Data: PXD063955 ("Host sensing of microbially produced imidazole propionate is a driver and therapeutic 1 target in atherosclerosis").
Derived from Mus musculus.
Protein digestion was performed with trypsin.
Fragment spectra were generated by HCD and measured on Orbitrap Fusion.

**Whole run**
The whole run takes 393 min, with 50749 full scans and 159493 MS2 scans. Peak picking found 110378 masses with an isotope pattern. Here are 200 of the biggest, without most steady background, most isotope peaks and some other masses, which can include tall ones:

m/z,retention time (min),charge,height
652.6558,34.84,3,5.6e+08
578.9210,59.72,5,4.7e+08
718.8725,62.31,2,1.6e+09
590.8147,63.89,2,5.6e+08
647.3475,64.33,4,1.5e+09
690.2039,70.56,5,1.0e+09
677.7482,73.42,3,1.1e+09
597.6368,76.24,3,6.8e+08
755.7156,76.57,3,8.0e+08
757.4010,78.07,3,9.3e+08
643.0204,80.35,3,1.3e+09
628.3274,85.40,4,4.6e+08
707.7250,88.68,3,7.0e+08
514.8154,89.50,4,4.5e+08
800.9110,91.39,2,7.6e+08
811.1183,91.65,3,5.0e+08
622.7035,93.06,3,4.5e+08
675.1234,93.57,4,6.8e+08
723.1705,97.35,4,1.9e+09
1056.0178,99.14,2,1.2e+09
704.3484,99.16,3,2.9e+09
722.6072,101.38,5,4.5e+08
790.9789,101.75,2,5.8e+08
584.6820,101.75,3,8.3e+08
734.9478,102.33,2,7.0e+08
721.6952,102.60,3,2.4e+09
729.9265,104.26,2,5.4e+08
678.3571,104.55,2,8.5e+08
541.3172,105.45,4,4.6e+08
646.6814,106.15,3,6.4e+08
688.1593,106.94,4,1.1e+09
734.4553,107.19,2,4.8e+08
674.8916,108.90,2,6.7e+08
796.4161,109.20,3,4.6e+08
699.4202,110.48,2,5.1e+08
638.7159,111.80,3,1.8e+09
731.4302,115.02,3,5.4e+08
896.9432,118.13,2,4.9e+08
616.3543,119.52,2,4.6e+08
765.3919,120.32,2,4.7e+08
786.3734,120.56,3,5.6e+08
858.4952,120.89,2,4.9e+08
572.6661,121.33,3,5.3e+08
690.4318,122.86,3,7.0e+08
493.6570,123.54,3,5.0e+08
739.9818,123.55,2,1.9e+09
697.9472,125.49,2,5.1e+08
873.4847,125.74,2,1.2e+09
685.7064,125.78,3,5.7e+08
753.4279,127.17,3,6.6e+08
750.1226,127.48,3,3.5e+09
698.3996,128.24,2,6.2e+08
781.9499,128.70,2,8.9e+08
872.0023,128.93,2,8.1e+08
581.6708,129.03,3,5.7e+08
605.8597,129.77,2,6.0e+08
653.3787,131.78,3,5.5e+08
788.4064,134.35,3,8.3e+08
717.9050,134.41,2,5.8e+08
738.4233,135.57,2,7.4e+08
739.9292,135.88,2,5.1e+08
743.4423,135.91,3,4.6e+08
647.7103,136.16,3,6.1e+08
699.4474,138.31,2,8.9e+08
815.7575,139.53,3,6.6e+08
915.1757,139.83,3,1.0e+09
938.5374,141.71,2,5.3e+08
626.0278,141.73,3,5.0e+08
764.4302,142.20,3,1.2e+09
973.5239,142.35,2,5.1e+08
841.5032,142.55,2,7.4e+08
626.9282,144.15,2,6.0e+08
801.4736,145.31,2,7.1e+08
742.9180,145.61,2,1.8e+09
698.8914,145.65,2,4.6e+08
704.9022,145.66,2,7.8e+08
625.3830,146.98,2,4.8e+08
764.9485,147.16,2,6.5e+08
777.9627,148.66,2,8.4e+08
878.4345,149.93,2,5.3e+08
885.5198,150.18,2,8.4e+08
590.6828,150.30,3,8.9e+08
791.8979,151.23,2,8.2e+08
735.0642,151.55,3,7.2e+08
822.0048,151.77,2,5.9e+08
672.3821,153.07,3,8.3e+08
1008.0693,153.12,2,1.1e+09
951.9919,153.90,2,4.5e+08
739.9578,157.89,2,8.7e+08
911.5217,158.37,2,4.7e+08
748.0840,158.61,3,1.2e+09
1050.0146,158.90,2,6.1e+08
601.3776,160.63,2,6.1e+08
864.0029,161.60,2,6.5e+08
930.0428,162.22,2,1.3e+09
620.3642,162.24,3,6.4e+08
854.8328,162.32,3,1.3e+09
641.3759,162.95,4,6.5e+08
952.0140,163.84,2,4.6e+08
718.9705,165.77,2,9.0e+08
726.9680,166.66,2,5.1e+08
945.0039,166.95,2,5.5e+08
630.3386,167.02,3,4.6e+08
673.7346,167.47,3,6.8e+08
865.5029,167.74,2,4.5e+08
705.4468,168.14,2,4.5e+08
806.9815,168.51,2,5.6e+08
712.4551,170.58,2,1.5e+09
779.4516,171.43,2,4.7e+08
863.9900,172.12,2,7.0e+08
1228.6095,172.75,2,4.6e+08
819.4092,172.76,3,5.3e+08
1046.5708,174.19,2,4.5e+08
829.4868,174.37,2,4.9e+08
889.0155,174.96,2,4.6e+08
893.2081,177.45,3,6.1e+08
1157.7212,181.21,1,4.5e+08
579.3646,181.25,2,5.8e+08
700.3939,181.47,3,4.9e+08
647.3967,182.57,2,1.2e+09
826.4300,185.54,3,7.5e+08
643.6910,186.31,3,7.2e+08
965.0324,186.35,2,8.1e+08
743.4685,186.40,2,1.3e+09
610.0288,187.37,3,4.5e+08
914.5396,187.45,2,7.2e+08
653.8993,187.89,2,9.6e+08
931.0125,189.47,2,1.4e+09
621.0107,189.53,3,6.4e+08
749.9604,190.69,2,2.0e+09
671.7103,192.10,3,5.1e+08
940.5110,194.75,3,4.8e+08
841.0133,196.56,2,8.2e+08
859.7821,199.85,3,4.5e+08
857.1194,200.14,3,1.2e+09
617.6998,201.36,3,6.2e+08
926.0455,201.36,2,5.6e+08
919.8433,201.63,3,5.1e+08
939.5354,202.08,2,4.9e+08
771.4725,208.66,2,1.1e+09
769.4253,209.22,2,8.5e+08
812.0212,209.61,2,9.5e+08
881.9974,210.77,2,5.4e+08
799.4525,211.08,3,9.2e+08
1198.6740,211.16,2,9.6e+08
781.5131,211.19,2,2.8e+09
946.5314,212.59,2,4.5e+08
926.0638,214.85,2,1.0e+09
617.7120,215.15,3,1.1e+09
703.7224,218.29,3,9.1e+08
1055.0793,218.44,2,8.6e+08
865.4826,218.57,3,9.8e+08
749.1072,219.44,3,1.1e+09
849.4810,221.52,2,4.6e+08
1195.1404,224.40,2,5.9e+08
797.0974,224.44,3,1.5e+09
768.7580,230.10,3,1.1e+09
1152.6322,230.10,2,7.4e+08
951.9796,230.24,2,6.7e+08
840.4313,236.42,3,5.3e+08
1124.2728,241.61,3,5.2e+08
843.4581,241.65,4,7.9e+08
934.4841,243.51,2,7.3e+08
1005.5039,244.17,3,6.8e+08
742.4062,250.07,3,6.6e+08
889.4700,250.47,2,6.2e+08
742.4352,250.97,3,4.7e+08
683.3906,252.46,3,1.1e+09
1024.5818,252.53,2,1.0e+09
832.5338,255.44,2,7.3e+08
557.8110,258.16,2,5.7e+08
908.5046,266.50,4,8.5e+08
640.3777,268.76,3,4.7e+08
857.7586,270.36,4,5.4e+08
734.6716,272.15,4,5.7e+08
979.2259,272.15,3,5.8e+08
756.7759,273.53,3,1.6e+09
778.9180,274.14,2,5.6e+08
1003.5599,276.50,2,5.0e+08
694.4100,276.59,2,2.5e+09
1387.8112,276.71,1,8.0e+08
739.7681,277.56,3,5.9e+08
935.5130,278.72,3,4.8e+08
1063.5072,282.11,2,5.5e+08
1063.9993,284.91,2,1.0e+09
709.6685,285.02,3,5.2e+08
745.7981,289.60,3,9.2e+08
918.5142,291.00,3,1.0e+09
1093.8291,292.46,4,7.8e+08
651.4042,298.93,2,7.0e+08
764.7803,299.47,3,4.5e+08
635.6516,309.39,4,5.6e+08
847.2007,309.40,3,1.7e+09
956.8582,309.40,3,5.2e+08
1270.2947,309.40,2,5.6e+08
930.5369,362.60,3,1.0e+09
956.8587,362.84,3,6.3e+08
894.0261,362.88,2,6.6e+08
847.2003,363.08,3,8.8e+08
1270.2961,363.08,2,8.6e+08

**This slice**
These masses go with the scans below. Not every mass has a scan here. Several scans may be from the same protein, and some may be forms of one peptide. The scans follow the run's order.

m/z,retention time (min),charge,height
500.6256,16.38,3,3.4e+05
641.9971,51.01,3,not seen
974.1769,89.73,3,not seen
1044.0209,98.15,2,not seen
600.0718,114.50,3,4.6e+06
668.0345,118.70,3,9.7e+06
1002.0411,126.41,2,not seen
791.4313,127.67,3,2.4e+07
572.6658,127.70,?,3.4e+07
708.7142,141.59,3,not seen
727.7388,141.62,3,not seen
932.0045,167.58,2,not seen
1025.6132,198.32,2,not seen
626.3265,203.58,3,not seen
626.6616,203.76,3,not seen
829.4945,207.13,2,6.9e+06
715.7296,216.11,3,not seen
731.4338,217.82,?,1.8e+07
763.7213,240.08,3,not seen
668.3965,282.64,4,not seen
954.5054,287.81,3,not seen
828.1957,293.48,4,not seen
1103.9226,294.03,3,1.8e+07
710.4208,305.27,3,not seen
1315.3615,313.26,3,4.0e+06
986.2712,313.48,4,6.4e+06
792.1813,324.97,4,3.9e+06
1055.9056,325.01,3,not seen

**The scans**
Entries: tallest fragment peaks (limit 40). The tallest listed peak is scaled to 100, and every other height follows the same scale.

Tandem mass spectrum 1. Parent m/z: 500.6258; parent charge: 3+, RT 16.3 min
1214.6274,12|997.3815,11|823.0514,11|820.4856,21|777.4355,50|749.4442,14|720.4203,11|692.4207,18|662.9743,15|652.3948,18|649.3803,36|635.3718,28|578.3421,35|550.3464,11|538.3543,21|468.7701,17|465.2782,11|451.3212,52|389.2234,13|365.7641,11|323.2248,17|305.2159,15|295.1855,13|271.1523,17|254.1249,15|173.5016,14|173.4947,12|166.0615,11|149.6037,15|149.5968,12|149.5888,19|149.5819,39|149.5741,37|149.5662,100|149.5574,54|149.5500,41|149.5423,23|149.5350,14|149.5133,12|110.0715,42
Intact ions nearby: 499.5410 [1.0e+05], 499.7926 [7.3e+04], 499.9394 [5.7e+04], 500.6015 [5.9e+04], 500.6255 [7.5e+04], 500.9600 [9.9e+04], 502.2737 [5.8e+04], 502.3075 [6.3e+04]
Identified fragments: 451.3212 y1; 538.3543 y2; 652.3948 y3; 271.1523 b2; 578.3421 b5; 649.3803 b6; 720.4203 b7; 777.4355 b8; 389.2234 b8^2; 635.3718 y3-17; 254.1249 b2-17; 550.3464 a5; 692.4207 a7; 749.4442 a8; 305.2159 cleaved tag
Candidates: {"NRPPLAAGANSK(tmtpro)": "firm"}
Source protein: Lamina-associated polypeptide 2, isoforms alpha/zeta (Tmpo, Q61033)

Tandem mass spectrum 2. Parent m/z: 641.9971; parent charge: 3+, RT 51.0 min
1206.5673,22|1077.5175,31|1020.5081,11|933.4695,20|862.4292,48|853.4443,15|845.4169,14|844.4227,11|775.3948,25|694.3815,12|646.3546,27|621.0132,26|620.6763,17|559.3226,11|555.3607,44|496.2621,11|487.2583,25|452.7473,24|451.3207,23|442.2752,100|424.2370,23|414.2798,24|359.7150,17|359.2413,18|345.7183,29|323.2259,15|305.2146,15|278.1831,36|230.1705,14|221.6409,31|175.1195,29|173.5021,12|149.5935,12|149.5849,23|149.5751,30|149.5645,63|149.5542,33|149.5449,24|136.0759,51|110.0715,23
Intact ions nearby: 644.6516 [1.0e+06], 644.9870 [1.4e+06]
Identified fragments: 175.1195 y1; 359.2413 y3; 559.3226 y5; 646.3546 y6; 775.3948 y7; 862.4292 y8; 933.4695 y9; 1020.5081 y10; 1077.5175 y11; 1206.5673 y12; 442.2752 b1; 221.6409 b1^2; 555.3607 b2; 278.1831 b2^2; 359.7150 b3^2; 424.2370 b4^2; 452.7473 b5^2; 496.2621 b6^2; 844.4227 y8-18; 487.2583 b6-18^2; 414.2798 a1; 110.0715 imm(H); 136.0759 imm(Y); 305.2146 cleaved tag
Candidates: {"(tmtpro)-HLYEGSASESAEALR": "firm"}
Source protein: Apolipoprotein L 9b (Apol9b, Q8C7I4)

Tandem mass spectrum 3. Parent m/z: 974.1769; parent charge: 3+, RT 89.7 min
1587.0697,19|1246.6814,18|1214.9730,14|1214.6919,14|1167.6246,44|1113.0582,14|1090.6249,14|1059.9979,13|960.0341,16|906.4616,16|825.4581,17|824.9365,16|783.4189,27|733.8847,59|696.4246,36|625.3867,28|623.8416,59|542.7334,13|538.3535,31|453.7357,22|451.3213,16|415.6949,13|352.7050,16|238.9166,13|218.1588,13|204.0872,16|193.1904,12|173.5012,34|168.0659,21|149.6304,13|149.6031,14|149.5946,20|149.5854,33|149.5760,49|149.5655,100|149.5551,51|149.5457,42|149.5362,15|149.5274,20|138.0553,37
Identified fragments: 451.3213 y1; 538.3535 y2; 625.3867 y3; 696.4246 y4; 1167.6246 y9; 352.7050 b3^2; 906.4616 b5; 453.7357 b5^2; 1246.6814 b8; 623.8416 b8^2; 733.8847 b10^2; 783.4189 b11^2; 1113.0582 b18^2; 824.9365 b12-18^2
Candidates: {"(tmtpro)-RQDSDLVQYGVTSPSSAEASSK(tmtpro)": "firm"}
Source protein: Chromobox protein homolog 8 (Cbx8, Q9QXV1)

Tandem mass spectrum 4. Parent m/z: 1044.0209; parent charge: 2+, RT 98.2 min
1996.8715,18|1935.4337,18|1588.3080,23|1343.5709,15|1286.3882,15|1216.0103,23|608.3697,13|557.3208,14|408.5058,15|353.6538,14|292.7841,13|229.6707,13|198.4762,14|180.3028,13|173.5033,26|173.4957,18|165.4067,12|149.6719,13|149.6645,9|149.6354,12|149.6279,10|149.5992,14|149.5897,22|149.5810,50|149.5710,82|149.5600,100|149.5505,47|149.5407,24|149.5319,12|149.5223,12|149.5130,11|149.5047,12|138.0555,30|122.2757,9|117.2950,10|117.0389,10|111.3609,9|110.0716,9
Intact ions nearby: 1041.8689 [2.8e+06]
Identified fragments: no assignments
Candidates: no reliable match

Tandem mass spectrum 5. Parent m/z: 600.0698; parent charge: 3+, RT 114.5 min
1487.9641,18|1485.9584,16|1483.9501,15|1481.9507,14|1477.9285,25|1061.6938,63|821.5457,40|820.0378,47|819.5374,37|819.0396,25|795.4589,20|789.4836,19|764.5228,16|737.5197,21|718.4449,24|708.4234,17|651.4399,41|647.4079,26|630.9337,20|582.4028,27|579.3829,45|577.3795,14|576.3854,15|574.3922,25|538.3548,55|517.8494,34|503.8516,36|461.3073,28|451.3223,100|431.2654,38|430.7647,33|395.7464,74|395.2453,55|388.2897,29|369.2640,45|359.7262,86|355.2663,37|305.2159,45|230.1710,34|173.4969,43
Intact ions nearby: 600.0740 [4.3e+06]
Identified fragments: 451.3223 y1; 538.3548 y2; 651.4399 y3; 764.5228 y4; 1061.6938 y7; 737.5197 b1; 369.2640 b1^2; 461.3073 b3^2; 517.8494 b4^2; 574.3922 b5^2; 630.9337 b6^2; 305.2159 cleaved tag
Candidates: {"(tmtpro)-K(tmtpro)PSIILSK(tmtpro)": "firm"}
Source protein: mRNA-decapping enzyme 1A (Dcp1a, Q91YD3)

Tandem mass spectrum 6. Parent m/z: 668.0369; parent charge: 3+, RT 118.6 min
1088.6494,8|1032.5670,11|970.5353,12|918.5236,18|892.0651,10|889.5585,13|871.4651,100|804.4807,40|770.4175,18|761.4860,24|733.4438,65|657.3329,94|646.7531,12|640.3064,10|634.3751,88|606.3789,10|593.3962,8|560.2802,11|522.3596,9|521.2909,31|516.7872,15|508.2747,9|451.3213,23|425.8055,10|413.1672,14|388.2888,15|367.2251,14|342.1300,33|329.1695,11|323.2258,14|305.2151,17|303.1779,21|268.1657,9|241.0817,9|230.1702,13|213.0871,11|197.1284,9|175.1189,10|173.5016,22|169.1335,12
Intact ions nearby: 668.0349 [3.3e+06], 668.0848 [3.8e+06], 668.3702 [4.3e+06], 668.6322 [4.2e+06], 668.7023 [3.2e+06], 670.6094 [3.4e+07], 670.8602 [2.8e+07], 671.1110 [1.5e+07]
Identified fragments: 175.1189 y1; 303.1779 y2; 560.2802 y5; 657.3329 y6; 329.1695 y6^2; 770.4175 y7; 871.4651 y8; 970.5353 y9; 521.2909 b2; 634.3751 b3; 733.4438 b4; 804.4807 b5; 918.5236 b6; 1032.5670 b7; 640.3064 y6-17; 606.3789 a3; 305.2151 cleaved tag
Candidates: {"(tmtpro)-SELVANNVTLPAGEQR": "firm"}
Source protein: Lamina-associated polypeptide 2, isoforms alpha/zeta (Tmpo, Q61033)

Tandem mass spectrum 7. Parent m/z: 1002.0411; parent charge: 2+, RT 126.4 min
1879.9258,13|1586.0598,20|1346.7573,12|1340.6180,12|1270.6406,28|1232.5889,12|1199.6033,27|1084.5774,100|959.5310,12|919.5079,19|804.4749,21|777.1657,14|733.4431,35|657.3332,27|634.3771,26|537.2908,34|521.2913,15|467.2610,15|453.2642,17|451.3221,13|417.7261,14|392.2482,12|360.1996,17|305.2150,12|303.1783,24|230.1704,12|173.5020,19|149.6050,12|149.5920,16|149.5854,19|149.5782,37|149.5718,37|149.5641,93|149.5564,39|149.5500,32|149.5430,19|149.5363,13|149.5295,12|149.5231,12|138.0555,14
Relative to scan 6, this peptide measures about 0.98 Da heavier. The peaks in common include that scan's b2, b3, b4, b5, y2 and y6. Moved by the same mass: scan 6's b6 to 919.5079.
Identified fragments: 303.1783 y2; 657.3332 y6; 1084.5774 y10; 1199.6033 y11; 1270.6406 y12; 392.2482 b1; 521.2913 b2; 634.3771 b3; 733.4431 b4; 804.4749 b5; 919.5079 b6; 1346.7573 b10; 305.2150 cleaved tag
Candidates: {"(tmtpro)-SELVAN(deam)NVTLPAGEQR": "firm"}
Source protein: Lamina-associated polypeptide 2, isoforms alpha/zeta (Tmpo, Q61033)

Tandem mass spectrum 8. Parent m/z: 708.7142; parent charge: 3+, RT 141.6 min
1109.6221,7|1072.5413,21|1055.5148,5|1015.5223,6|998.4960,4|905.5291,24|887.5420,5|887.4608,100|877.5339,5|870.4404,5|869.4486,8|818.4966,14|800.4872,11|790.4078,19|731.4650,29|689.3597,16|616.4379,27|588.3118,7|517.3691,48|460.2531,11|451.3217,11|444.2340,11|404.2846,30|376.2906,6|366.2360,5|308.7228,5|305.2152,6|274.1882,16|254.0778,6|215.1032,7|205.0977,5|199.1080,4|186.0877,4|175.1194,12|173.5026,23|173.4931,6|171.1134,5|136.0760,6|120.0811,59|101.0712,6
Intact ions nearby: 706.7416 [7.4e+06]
Identified fragments: 175.1194 y1; 274.1882 y2; 460.2531 y4; 588.3118 y5; 689.3597 y6; 790.4078 y7; 887.4608 y8; 444.2340 y8^2; 1015.5223 y9; 1072.5413 y10; 404.2846 b1; 517.3691 b2; 616.4379 b3; 731.4650 b4; 818.4966 b5; 905.5291 b6; 1109.6221 b8; 869.4486 y8-18; 870.4404 y8-17; 998.4960 y9-17; 1055.5148 y10-17; 800.4872 b5-18; 376.2906 a1; 877.5339 a6; 171.1134 int(PT-28); 186.0877 int(GQ); 199.1080 int(PT); 205.0977 int(FG); 215.1032 int(VD); 101.0712 imm(Q); 120.0811 imm(F); 305.2152 cleaved tag
Candidates: {"(tmtpro)-VLVDSSFGQPTTQGEVR": "firm"}
Source protein: Cleavage and polyadenylation specificity factor subunit 1 (Cpsf1, Q9EPU4)

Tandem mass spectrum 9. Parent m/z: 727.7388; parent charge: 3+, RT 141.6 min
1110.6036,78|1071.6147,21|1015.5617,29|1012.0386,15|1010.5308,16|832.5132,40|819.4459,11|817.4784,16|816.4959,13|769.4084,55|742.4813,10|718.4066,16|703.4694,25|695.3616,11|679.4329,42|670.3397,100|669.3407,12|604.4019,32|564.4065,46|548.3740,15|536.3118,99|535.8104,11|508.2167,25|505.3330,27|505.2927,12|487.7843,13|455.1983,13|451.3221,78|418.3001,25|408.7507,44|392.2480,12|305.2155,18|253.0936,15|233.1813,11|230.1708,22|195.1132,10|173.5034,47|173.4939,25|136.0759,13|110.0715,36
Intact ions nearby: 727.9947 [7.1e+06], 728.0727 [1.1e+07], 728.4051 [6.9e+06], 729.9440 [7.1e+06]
Identified fragments: 451.3221 y1; 564.4065 y2; 679.4329 y3; 816.4959 y4; 408.7507 y4^2; 487.7843 y6^2; 1071.6147 y7; 536.3118 y7^2; 418.3001 b1; 505.3330 b2; 604.4019 b3; 703.4694 b4; 832.5132 b5; 1110.6036 b7; 253.0936 int(HD); 508.2167 int(PGTHD); 110.0715 imm(H); 136.0759 imm(Y); 305.2155 cleaved tag
Candidates: {"(tmtpro)-LSVVEYDPGTHDLK(tmtpro)": "firm"}
Source protein: Cleavage and polyadenylation specificity factor subunit 1 (Cpsf1, Q9EPU4)

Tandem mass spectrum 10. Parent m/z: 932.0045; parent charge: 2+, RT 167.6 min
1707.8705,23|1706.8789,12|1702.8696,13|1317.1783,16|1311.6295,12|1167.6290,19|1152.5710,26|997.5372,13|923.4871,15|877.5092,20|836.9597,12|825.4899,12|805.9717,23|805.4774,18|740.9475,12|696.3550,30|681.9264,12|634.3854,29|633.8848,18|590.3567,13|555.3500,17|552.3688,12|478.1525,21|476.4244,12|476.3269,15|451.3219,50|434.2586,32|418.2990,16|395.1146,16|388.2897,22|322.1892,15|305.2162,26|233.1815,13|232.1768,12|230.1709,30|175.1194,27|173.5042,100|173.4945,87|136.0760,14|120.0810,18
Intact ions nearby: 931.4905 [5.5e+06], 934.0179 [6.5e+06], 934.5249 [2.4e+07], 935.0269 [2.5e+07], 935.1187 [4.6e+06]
Identified fragments: no assignments
Candidates: none found

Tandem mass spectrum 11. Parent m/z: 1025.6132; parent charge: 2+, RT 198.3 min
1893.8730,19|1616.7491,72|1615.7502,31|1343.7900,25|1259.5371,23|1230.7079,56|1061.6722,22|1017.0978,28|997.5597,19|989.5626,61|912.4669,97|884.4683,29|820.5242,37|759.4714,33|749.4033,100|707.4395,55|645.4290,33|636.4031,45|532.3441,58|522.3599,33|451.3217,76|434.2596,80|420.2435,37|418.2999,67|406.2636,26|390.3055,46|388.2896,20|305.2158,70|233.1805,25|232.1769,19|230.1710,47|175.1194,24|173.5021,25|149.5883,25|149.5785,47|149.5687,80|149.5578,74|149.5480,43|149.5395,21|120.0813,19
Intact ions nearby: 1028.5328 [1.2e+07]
Identified fragments: 451.3217 y1; 707.4395 y3; 820.5242 y4; 406.2636 b1; 1230.7079 b8; 1343.7900 b9; 1017.0978 prec-17^2; 305.2158 cleaved tag
Candidates: {"(tmtpro)-TLQAEVRQLQQK(tmtpro)": "tentative"}
Source protein: Lebercilin-like protein (Lca5l, Q8C0X0), if the peptide is right

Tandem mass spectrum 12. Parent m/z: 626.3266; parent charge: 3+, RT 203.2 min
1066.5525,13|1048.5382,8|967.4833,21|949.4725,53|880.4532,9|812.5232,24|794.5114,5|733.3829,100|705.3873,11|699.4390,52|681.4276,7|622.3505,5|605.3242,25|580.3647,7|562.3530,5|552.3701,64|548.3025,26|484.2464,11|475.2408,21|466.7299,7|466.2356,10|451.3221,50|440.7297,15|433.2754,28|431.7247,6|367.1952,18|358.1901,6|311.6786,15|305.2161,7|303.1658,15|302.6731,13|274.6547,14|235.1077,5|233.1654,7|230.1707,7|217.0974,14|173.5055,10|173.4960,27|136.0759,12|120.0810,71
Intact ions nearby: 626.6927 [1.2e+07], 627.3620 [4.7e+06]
Identified fragments: 733.3829 y7; 367.1952 y7^2; 880.4532 y8; 440.7297 y8^2; 967.4833 y9; 484.2464 y9^2; 433.2754 b2; 358.1901 y7-18^2; 431.7247 y8-18^2; 949.4725 y9-18; 475.2408 y9-18^2; 217.0974 int(SF-18); 235.1077 int(SF); 120.0810 imm(F); 136.0759 imm(Y); 305.2161 cleaved tag
Candidates: {"(tmtpro)-AGQSVYSFLATEGSR": "tentative"}
Source protein: ATP-dependent RNA helicase DHX58 (Dhx58, Q99J87), if the peptide is right
Likely also present: (tmtpro)-QDGQFSVLFTK(tmtpro), charge 3, m/z 626.69; its peaks: 451.3221 y1; 548.3025 b2; 552.3701 y2; 605.3242 b3; 699.4390 y3; 812.5232 y4; 1066.5525 b7

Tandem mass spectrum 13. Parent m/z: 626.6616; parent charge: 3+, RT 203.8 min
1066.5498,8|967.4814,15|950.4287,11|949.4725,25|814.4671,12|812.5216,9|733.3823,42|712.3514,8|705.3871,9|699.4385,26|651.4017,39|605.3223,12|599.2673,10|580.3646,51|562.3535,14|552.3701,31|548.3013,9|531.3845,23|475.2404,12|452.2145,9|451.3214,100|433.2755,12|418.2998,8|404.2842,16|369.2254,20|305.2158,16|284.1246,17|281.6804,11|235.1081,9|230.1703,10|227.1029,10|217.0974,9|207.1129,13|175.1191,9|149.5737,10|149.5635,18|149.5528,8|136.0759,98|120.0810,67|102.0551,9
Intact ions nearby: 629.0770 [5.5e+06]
Identified fragments: 175.1191 y1; 733.3823 y7; 967.4814 y9; 433.2755 b2; 949.4725 y9-18; 475.2404 y9-18^2; 102.0551 imm(E); 120.0810 imm(F); 136.0759 imm(Y); 305.2158 cleaved tag
Candidates: {"(tmtpro)-AGQSVYSFLATEGSR via the M+1 peak": "speculative"}
Source protein: ATP-dependent RNA helicase DHX58 (Dhx58, Q99J87), if the peptide is right

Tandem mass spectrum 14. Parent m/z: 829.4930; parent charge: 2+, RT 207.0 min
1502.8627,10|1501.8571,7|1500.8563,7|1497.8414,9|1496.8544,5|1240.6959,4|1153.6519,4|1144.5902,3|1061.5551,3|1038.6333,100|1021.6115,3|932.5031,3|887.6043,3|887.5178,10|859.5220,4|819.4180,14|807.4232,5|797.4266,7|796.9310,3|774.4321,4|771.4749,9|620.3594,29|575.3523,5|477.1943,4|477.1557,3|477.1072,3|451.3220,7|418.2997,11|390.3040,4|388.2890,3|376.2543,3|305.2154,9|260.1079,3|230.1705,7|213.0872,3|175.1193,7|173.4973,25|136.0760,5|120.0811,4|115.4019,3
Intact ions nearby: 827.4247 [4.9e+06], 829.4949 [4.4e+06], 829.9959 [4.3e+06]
Identified fragments: 175.1193 y1; 575.3523 y5; 771.4749 y7; 1038.6333 y10; 1153.6519 y11; 1240.6959 y12; 418.2997 b1; 620.3594 b3; 774.4321 b5; 887.5178 b6; 1021.6115 y10-17; 390.3040 a1; 859.5220 a6; 213.0872 int(DP); 305.2154 cleaved tag
Candidates: {"(tmtpro)-LSDPGIPVSVLTR": "firm"}
Source protein: Tyrosine-protein kinase JAK1 (Jak1, P52332)

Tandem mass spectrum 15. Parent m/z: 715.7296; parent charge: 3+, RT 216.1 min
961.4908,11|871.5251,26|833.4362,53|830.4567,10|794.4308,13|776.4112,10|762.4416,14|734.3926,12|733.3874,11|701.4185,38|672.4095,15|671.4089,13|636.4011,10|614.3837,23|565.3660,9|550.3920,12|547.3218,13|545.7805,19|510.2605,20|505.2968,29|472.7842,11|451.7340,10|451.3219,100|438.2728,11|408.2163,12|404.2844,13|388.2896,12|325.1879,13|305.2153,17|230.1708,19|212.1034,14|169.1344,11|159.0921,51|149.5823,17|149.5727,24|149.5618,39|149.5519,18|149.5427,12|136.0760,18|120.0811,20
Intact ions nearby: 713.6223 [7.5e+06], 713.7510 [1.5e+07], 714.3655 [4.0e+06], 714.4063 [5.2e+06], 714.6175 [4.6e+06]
Identified fragments: 451.3219 y1; 614.3837 y2; 701.4185 y3; 871.5251 y5; 505.2968 b2; 776.4112 b5; 833.4362 b6; 136.0760 imm(Y); 159.0921 imm(W); 305.2153 cleaved tag
Candidates: {"(tmtpro)-EAPSSGWAALGLSYK(tmtpro)": "firm"}
Source protein: Gamma-tubulin complex component 4 (Tubgcp4, Q9D4F8)

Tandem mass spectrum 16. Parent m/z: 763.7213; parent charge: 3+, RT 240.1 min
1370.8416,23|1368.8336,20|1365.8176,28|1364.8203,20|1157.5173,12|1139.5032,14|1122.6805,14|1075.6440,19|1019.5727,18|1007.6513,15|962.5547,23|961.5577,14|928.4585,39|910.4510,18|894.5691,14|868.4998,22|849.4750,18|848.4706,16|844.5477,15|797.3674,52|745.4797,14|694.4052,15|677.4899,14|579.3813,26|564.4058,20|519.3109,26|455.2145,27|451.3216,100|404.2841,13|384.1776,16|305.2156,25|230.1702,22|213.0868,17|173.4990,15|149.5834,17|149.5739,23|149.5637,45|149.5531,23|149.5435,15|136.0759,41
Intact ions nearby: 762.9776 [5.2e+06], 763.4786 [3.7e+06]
Identified fragments: 451.3216 y1; 694.4052 y3; 1019.5727 y6; 797.3674 b4; 910.4510 b5; 1157.5173 b7; 1139.5032 b7-18; 305.2156 cleaved tag
Candidates: {"(tmtpro)-DFDDLC(cam)SLPDLNEK(tmtpro)": "good"}
Source protein: Unconventional myosin-IXa (Myo9a, Q8C170)

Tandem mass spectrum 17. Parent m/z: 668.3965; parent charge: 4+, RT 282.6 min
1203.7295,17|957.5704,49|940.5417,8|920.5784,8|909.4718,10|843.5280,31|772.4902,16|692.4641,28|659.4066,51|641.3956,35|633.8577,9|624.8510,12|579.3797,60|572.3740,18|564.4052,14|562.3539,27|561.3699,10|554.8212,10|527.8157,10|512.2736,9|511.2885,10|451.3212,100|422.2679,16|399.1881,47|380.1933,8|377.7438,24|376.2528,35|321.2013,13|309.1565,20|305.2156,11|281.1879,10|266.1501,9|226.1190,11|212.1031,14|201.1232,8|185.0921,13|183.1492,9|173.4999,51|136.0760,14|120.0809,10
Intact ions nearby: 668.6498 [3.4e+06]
Identified fragments: 451.3212 y1; 579.3797 y2; 692.4641 y3; 920.5784 y5; 1203.7295 y8; 376.2528 b1; 572.3740 b3; 659.4066 b4; 772.4902 b5; 843.5280 b6; 957.5704 b7; 561.3699 y2-18; 562.3539 y2-17; 641.3956 b4-18; 940.5417 b7-17; 185.0921 int(PS); 201.1232 int(SL); 212.1031 int(NP); 226.1190 int(PAG); 399.1881 int(PSVD); 511.2885 int(PAGTAL); 512.2736 int(PSVDL); 305.2156 cleaved tag
Candidates: {"(tmtpro)-APVSLANPAGTALPSVDLLQK(tmtpro)": "firm"}
Source protein: mRNA-decapping enzyme 1A (Dcp1a, Q91YD3)

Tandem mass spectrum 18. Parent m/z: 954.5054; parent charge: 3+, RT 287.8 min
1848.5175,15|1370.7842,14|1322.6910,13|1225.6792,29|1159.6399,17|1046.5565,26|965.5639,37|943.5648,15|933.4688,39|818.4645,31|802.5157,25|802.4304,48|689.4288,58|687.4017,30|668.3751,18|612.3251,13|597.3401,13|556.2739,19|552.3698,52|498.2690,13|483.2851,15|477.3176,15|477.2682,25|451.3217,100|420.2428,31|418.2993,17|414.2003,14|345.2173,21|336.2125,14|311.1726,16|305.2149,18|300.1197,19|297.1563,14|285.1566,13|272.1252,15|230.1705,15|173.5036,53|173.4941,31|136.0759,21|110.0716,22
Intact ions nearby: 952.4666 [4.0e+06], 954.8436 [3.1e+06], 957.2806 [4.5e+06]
Identified fragments: 451.3217 y1; 552.3698 y2; 965.5639 y7; 483.2851 y7^2; 1225.6792 y9; 272.1252 b3; 414.2003 b5; 556.2739 b7; 285.1566 int(AAAA); 136.0759 imm(Y); 305.2149 cleaved tag
Candidates: {"EAAAAAAAAVAAAAAAAAAAEPYPASGTTK(tmtpro)": "tentative"}
Source protein: RNA demethylase ALKBH5 (Alkbh5, Q3TSG4), if the peptide is right

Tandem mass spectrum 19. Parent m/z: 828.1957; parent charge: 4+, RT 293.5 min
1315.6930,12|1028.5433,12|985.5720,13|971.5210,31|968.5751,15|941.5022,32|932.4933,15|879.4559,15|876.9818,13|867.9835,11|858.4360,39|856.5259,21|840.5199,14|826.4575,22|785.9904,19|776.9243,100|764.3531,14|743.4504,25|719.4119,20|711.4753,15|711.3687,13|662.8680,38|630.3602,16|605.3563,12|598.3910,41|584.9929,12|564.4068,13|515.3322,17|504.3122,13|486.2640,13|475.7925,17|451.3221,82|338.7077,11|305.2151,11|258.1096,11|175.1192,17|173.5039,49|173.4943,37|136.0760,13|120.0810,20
Identified fragments: 175.1192 y1; 515.3322 y4; 630.3602 y5; 743.4504 y6; 856.5259 y7; 985.5720 y8; 1315.6930 y11; 605.3563 b5^2; 662.8680 b6^2; 719.4119 b7^2; 776.9243 b8^2; 826.4575 b9^2; 876.9818 b10^2; 941.5022 b11^2; 867.9835 b10-18^2; 932.4933 b11-18^2; 305.2151 cleaved tag
Candidates: {"(tmtpro)-LEDK(tmtpro)DDLDVTELSNEELLDQLVR": "firm"}
Source protein: Lamina-associated polypeptide 2, isoforms alpha/zeta (Tmpo, Q61033)

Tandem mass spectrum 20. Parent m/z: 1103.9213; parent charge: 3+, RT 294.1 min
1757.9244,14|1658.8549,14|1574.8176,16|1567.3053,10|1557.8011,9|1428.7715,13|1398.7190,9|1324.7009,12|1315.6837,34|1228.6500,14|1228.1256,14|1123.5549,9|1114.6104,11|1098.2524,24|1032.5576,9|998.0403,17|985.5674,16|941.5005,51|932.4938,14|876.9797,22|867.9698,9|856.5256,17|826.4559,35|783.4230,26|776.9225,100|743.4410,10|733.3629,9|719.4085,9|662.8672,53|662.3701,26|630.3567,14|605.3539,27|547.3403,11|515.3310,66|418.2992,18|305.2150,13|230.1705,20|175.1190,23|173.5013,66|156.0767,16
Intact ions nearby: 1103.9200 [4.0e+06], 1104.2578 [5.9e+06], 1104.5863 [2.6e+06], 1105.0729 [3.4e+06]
The same neutral mass as scan 19, at another charge. Shared peaks include that scan's b11^2, y1, y4, y5, y6, y7, y8 and y11.
Identified fragments: 175.1190 y1; 515.3310 y4; 630.3567 y5; 743.4410 y6; 856.5256 y7; 985.5674 y8; 1114.6104 y9; 1228.6500 y10; 1315.6837 y11; 1428.7715 y12; 1557.8011 y13; 1658.8549 y14; 1757.9244 y15; 418.2992 b1; 547.3403 b2; 662.3701 b3; 605.3539 b5^2; 662.8672 b6^2; 719.4085 b7^2; 776.9225 b8^2; 826.4559 b9^2; 876.9797 b10^2; 941.5005 b11^2; 998.0403 b12^2; 867.9698 b10-18^2; 932.4938 b11-18^2; 1032.5576 b13-18^2; 1098.2524 prec-17^3; 305.2150 cleaved tag
Candidates: {"(tmtpro)-LEDK(tmtpro)DDLDVTELSNEELLDQLVR": "firm"}
Source protein: Lamina-associated polypeptide 2, isoforms alpha/zeta (Tmpo, Q61033)

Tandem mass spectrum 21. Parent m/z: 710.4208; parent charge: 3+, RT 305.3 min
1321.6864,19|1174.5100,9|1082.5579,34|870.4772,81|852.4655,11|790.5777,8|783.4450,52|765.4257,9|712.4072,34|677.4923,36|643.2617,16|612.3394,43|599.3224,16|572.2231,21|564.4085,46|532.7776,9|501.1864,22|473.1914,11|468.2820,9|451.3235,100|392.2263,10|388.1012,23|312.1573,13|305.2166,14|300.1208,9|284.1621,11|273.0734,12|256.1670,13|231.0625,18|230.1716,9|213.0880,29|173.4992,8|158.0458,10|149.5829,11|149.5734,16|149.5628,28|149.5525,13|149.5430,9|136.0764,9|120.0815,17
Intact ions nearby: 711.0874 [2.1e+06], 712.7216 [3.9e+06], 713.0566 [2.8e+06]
Identified fragments: 451.3235 y1; 564.4085 y2; 677.4923 y3; 790.5777 y4; 468.2820 b1; 599.3224 b2; 712.4072 b3; 783.4450 b4; 870.4772 b5; 1082.5579 b7; 852.4655 b5-18; 1321.6864 b10-18; 213.0880 int(PD); 300.1208 int(SPD); 312.1573 int(PDV); 136.0764 imm(Y); 305.2166 cleaved tag
Candidates: {"(tmtpro)-YMLASPDVASILLK(tmtpro)": "firm"}
Source protein: Sodium/myo-inositol cotransporter (Slc5a3, Q9JKZ2)

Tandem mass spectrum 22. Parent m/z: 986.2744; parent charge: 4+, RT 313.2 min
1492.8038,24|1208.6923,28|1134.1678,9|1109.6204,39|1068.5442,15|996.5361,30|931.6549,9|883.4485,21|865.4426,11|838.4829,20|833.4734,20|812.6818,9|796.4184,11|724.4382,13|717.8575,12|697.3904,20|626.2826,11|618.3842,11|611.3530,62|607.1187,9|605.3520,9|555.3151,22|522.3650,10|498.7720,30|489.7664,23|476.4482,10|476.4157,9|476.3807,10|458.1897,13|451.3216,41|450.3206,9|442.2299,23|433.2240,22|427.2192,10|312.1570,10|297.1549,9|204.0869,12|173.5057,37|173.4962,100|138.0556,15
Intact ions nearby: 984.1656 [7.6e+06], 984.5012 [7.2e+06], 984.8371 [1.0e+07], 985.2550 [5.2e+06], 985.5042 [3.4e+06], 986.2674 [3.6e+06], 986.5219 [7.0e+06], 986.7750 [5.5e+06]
Identified fragments: 451.3216 y1; 611.3530 y2; 724.4382 y3; 838.4829 y4; 1492.8038 y10; 1068.5442 y17^2; 796.4184 b4; 883.4485 b5; 996.5361 b6; 1109.6204 b7; 1208.6923 b8; 865.4426 b5-18; 555.3151 a2; 427.2192 int(PTLD); 458.1897 int(DVEN)
Candidates: {"(tmtpro)-DYVNSLLVQGGVGSLPGTSDSVPTLDVENIC(cam)K(tmtpro)": "good"}
Source protein: Lamina-associated polypeptide 2, isoforms alpha/zeta (Tmpo, Q61033)

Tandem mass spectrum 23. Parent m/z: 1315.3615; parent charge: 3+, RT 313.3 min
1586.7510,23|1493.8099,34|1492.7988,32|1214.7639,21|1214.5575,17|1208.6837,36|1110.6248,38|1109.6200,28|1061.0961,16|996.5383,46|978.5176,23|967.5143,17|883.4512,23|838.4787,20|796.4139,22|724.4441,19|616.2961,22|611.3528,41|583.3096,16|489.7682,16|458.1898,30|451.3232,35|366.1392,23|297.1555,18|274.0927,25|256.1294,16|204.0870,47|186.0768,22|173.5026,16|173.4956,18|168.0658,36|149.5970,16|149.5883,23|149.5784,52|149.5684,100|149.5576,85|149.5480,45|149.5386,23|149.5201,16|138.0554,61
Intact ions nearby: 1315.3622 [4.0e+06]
Identified fragments: 451.3232 y1; 611.3528 y2; 724.4441 y3; 838.4787 y4; 967.5143 y5; 1492.7988 y10; 583.3096 b2; 796.4139 b4; 883.4512 b5; 996.5383 b6; 1109.6200 b7; 1208.6837 b8; 978.5176 b6-18; 256.1294 int(PGT); 458.1898 int(DVEN); 1110.6248 b7 iso1; 1493.8099 y10 iso1
Candidates: {"(tmtpro)-DYVNSLLVQGGVGSLPGTSDSVPTLDVENIC(cam)K(tmtpro) via the M+2 peak": "good"}
Source protein: Lamina-associated polypeptide 2, isoforms alpha/zeta (Tmpo, Q61033)

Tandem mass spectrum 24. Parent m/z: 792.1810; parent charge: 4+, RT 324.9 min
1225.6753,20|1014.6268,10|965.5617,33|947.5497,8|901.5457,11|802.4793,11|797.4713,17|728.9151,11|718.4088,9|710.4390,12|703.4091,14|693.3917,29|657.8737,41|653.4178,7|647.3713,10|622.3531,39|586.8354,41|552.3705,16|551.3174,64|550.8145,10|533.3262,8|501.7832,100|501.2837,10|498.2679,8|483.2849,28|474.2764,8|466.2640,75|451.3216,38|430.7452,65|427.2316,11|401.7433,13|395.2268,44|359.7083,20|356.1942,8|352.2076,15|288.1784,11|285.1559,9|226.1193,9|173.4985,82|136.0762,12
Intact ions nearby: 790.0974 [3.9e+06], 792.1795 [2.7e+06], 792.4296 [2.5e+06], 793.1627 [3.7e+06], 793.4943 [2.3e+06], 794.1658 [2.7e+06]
Identified fragments: 451.3216 y1; 552.3705 y2; 653.4178 y3; 710.4390 y4; 797.4713 y5; 965.5617 y7; 483.2849 y7^2; 1225.6753 y9; 647.3713 b4; 718.4088 b5; 947.5497 y7-18; 474.2764 y7-18^2; 285.1559 int(AAAA); 136.0762 imm(Y)
Candidates: {"(tmtpro)-EAAAAAAAAVAAAAAAAAAAEPYPASGTTK(tmtpro)": "good"}
Source protein: RNA demethylase ALKBH5 (Alkbh5, Q3TSG4)

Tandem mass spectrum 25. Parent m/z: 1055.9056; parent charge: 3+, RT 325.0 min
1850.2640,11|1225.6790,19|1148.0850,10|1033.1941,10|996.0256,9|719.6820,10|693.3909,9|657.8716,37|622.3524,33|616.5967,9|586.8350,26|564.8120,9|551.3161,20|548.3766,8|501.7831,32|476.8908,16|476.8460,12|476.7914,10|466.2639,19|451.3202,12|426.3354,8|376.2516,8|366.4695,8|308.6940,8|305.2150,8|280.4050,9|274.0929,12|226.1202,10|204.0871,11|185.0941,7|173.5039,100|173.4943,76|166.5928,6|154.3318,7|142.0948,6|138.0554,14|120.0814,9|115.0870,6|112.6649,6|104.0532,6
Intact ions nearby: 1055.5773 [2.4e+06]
Identified fragments: 451.3202 y1; 564.8120 y8^2; 1225.6790 y9; 305.2150 cleaved tag
Candidates: {"(tmtpro)-EAAAAAAAAVAAAAAAAAAAEPYPASGTTK(tmtpro)": "tentative"}
Source protein: RNA demethylase ALKBH5 (Alkbh5, Q3TSG4), if the peptide is right

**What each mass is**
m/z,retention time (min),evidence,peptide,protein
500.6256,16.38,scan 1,NRPPLAAGANSK(tmtpro),Tmpo
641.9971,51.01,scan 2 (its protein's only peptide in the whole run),(tmtpro)-HLYEGSASESAEALR,Apol9b (rests on one peptide)
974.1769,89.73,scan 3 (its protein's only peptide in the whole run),(tmtpro)-RQDSDLVQYGVTSPSSAEASSK(tmtpro),Cbx8 (rests on one peptide)
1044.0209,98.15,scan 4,unknown,-
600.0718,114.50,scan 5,(tmtpro)-K(tmtpro)PSIILSK(tmtpro),Dcp1a
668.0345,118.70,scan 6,(tmtpro)-SELVANNVTLPAGEQR,Tmpo
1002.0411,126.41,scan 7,(tmtpro)-SELVAN(deam)NVTLPAGEQR,Tmpo
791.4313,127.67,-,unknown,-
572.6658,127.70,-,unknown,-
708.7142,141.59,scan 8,(tmtpro)-VLVDSSFGQPTTQGEVR,Cpsf1
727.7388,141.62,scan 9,(tmtpro)-LSVVEYDPGTHDLK(tmtpro),Cpsf1
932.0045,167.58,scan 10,unknown,-
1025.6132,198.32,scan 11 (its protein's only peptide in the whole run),(tmtpro)-TLQAEVRQLQQK(tmtpro) (uncertain),"Lca5l, if the peptide is right (rests on one peptide)"
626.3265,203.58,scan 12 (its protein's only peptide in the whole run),(tmtpro)-AGQSVYSFLATEGSR (only a guess),"Dhx58, if the peptide is right (rests on one peptide)"
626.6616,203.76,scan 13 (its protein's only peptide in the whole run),(tmtpro)-AGQSVYSFLATEGSR via the M+1 peak (only a guess),"Dhx58, if the peptide is right (rests on one peptide)"
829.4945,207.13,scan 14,(tmtpro)-LSDPGIPVSVLTR,Jak1
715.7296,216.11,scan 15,(tmtpro)-EAPSSGWAALGLSYK(tmtpro),Tubgcp4
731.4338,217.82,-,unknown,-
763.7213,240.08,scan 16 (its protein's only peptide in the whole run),(tmtpro)-DFDDLC(cam)SLPDLNEK(tmtpro),Myo9a (rests on one peptide)
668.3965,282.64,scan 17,(tmtpro)-APVSLANPAGTALPSVDLLQK(tmtpro),Dcp1a
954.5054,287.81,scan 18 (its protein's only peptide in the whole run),EAAAAAAAAVAAAAAAAAAAEPYPASGTTK(tmtpro) (uncertain),"Alkbh5, if the peptide is right (rests on one peptide)"
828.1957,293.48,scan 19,(tmtpro)-LEDK(tmtpro)DDLDVTELSNEELLDQLVR,Tmpo
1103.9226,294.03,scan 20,(tmtpro)-LEDK(tmtpro)DDLDVTELSNEELLDQLVR,Tmpo
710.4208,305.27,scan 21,(tmtpro)-YMLASPDVASILLK(tmtpro),Slc5a3
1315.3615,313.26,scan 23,(tmtpro)-DYVNSLLVQGGVGSLPGTSDSVPTLDVENIC(cam)K(tmtpro) via the M+2 peak,Tmpo
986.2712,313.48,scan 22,(tmtpro)-DYVNSLLVQGGVGSLPGTSDSVPTLDVENIC(cam)K(tmtpro),Tmpo
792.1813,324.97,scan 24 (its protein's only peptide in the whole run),(tmtpro)-EAAAAAAAAVAAAAAAAAAAEPYPASGTTK(tmtpro),Alkbh5 (rests on one peptide)
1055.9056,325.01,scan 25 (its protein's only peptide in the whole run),(tmtpro)-EAAAAAAAAVAAAAAAAAAAEPYPASGTTK(tmtpro) (uncertain),"Alkbh5, if the peptide is right (rests on one peptide)"

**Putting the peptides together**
- Scans 1, 6, 7, 19, 20, 22 and 23: 4 peptides of Lamina-associated polypeptide 2, isoforms alpha/zeta (Tmpo, Q61033). These scans cover residues 18-33, 49-60, 103-125 and 377-408 of its 693 residues.
- Scans 5 and 17: 2 peptides of mRNA-decapping enzyme 1A (Dcp1a, Q91YD3). These scans cover residues 396-416 and 557-564 of its 602 residues.
- Scans 8 and 9: 2 peptides of Cleavage and polyadenylation specificity factor subunit 1 (Cpsf1, Q9EPU4). These scans cover residues 103-116 and 815-831 of its 1441 residues.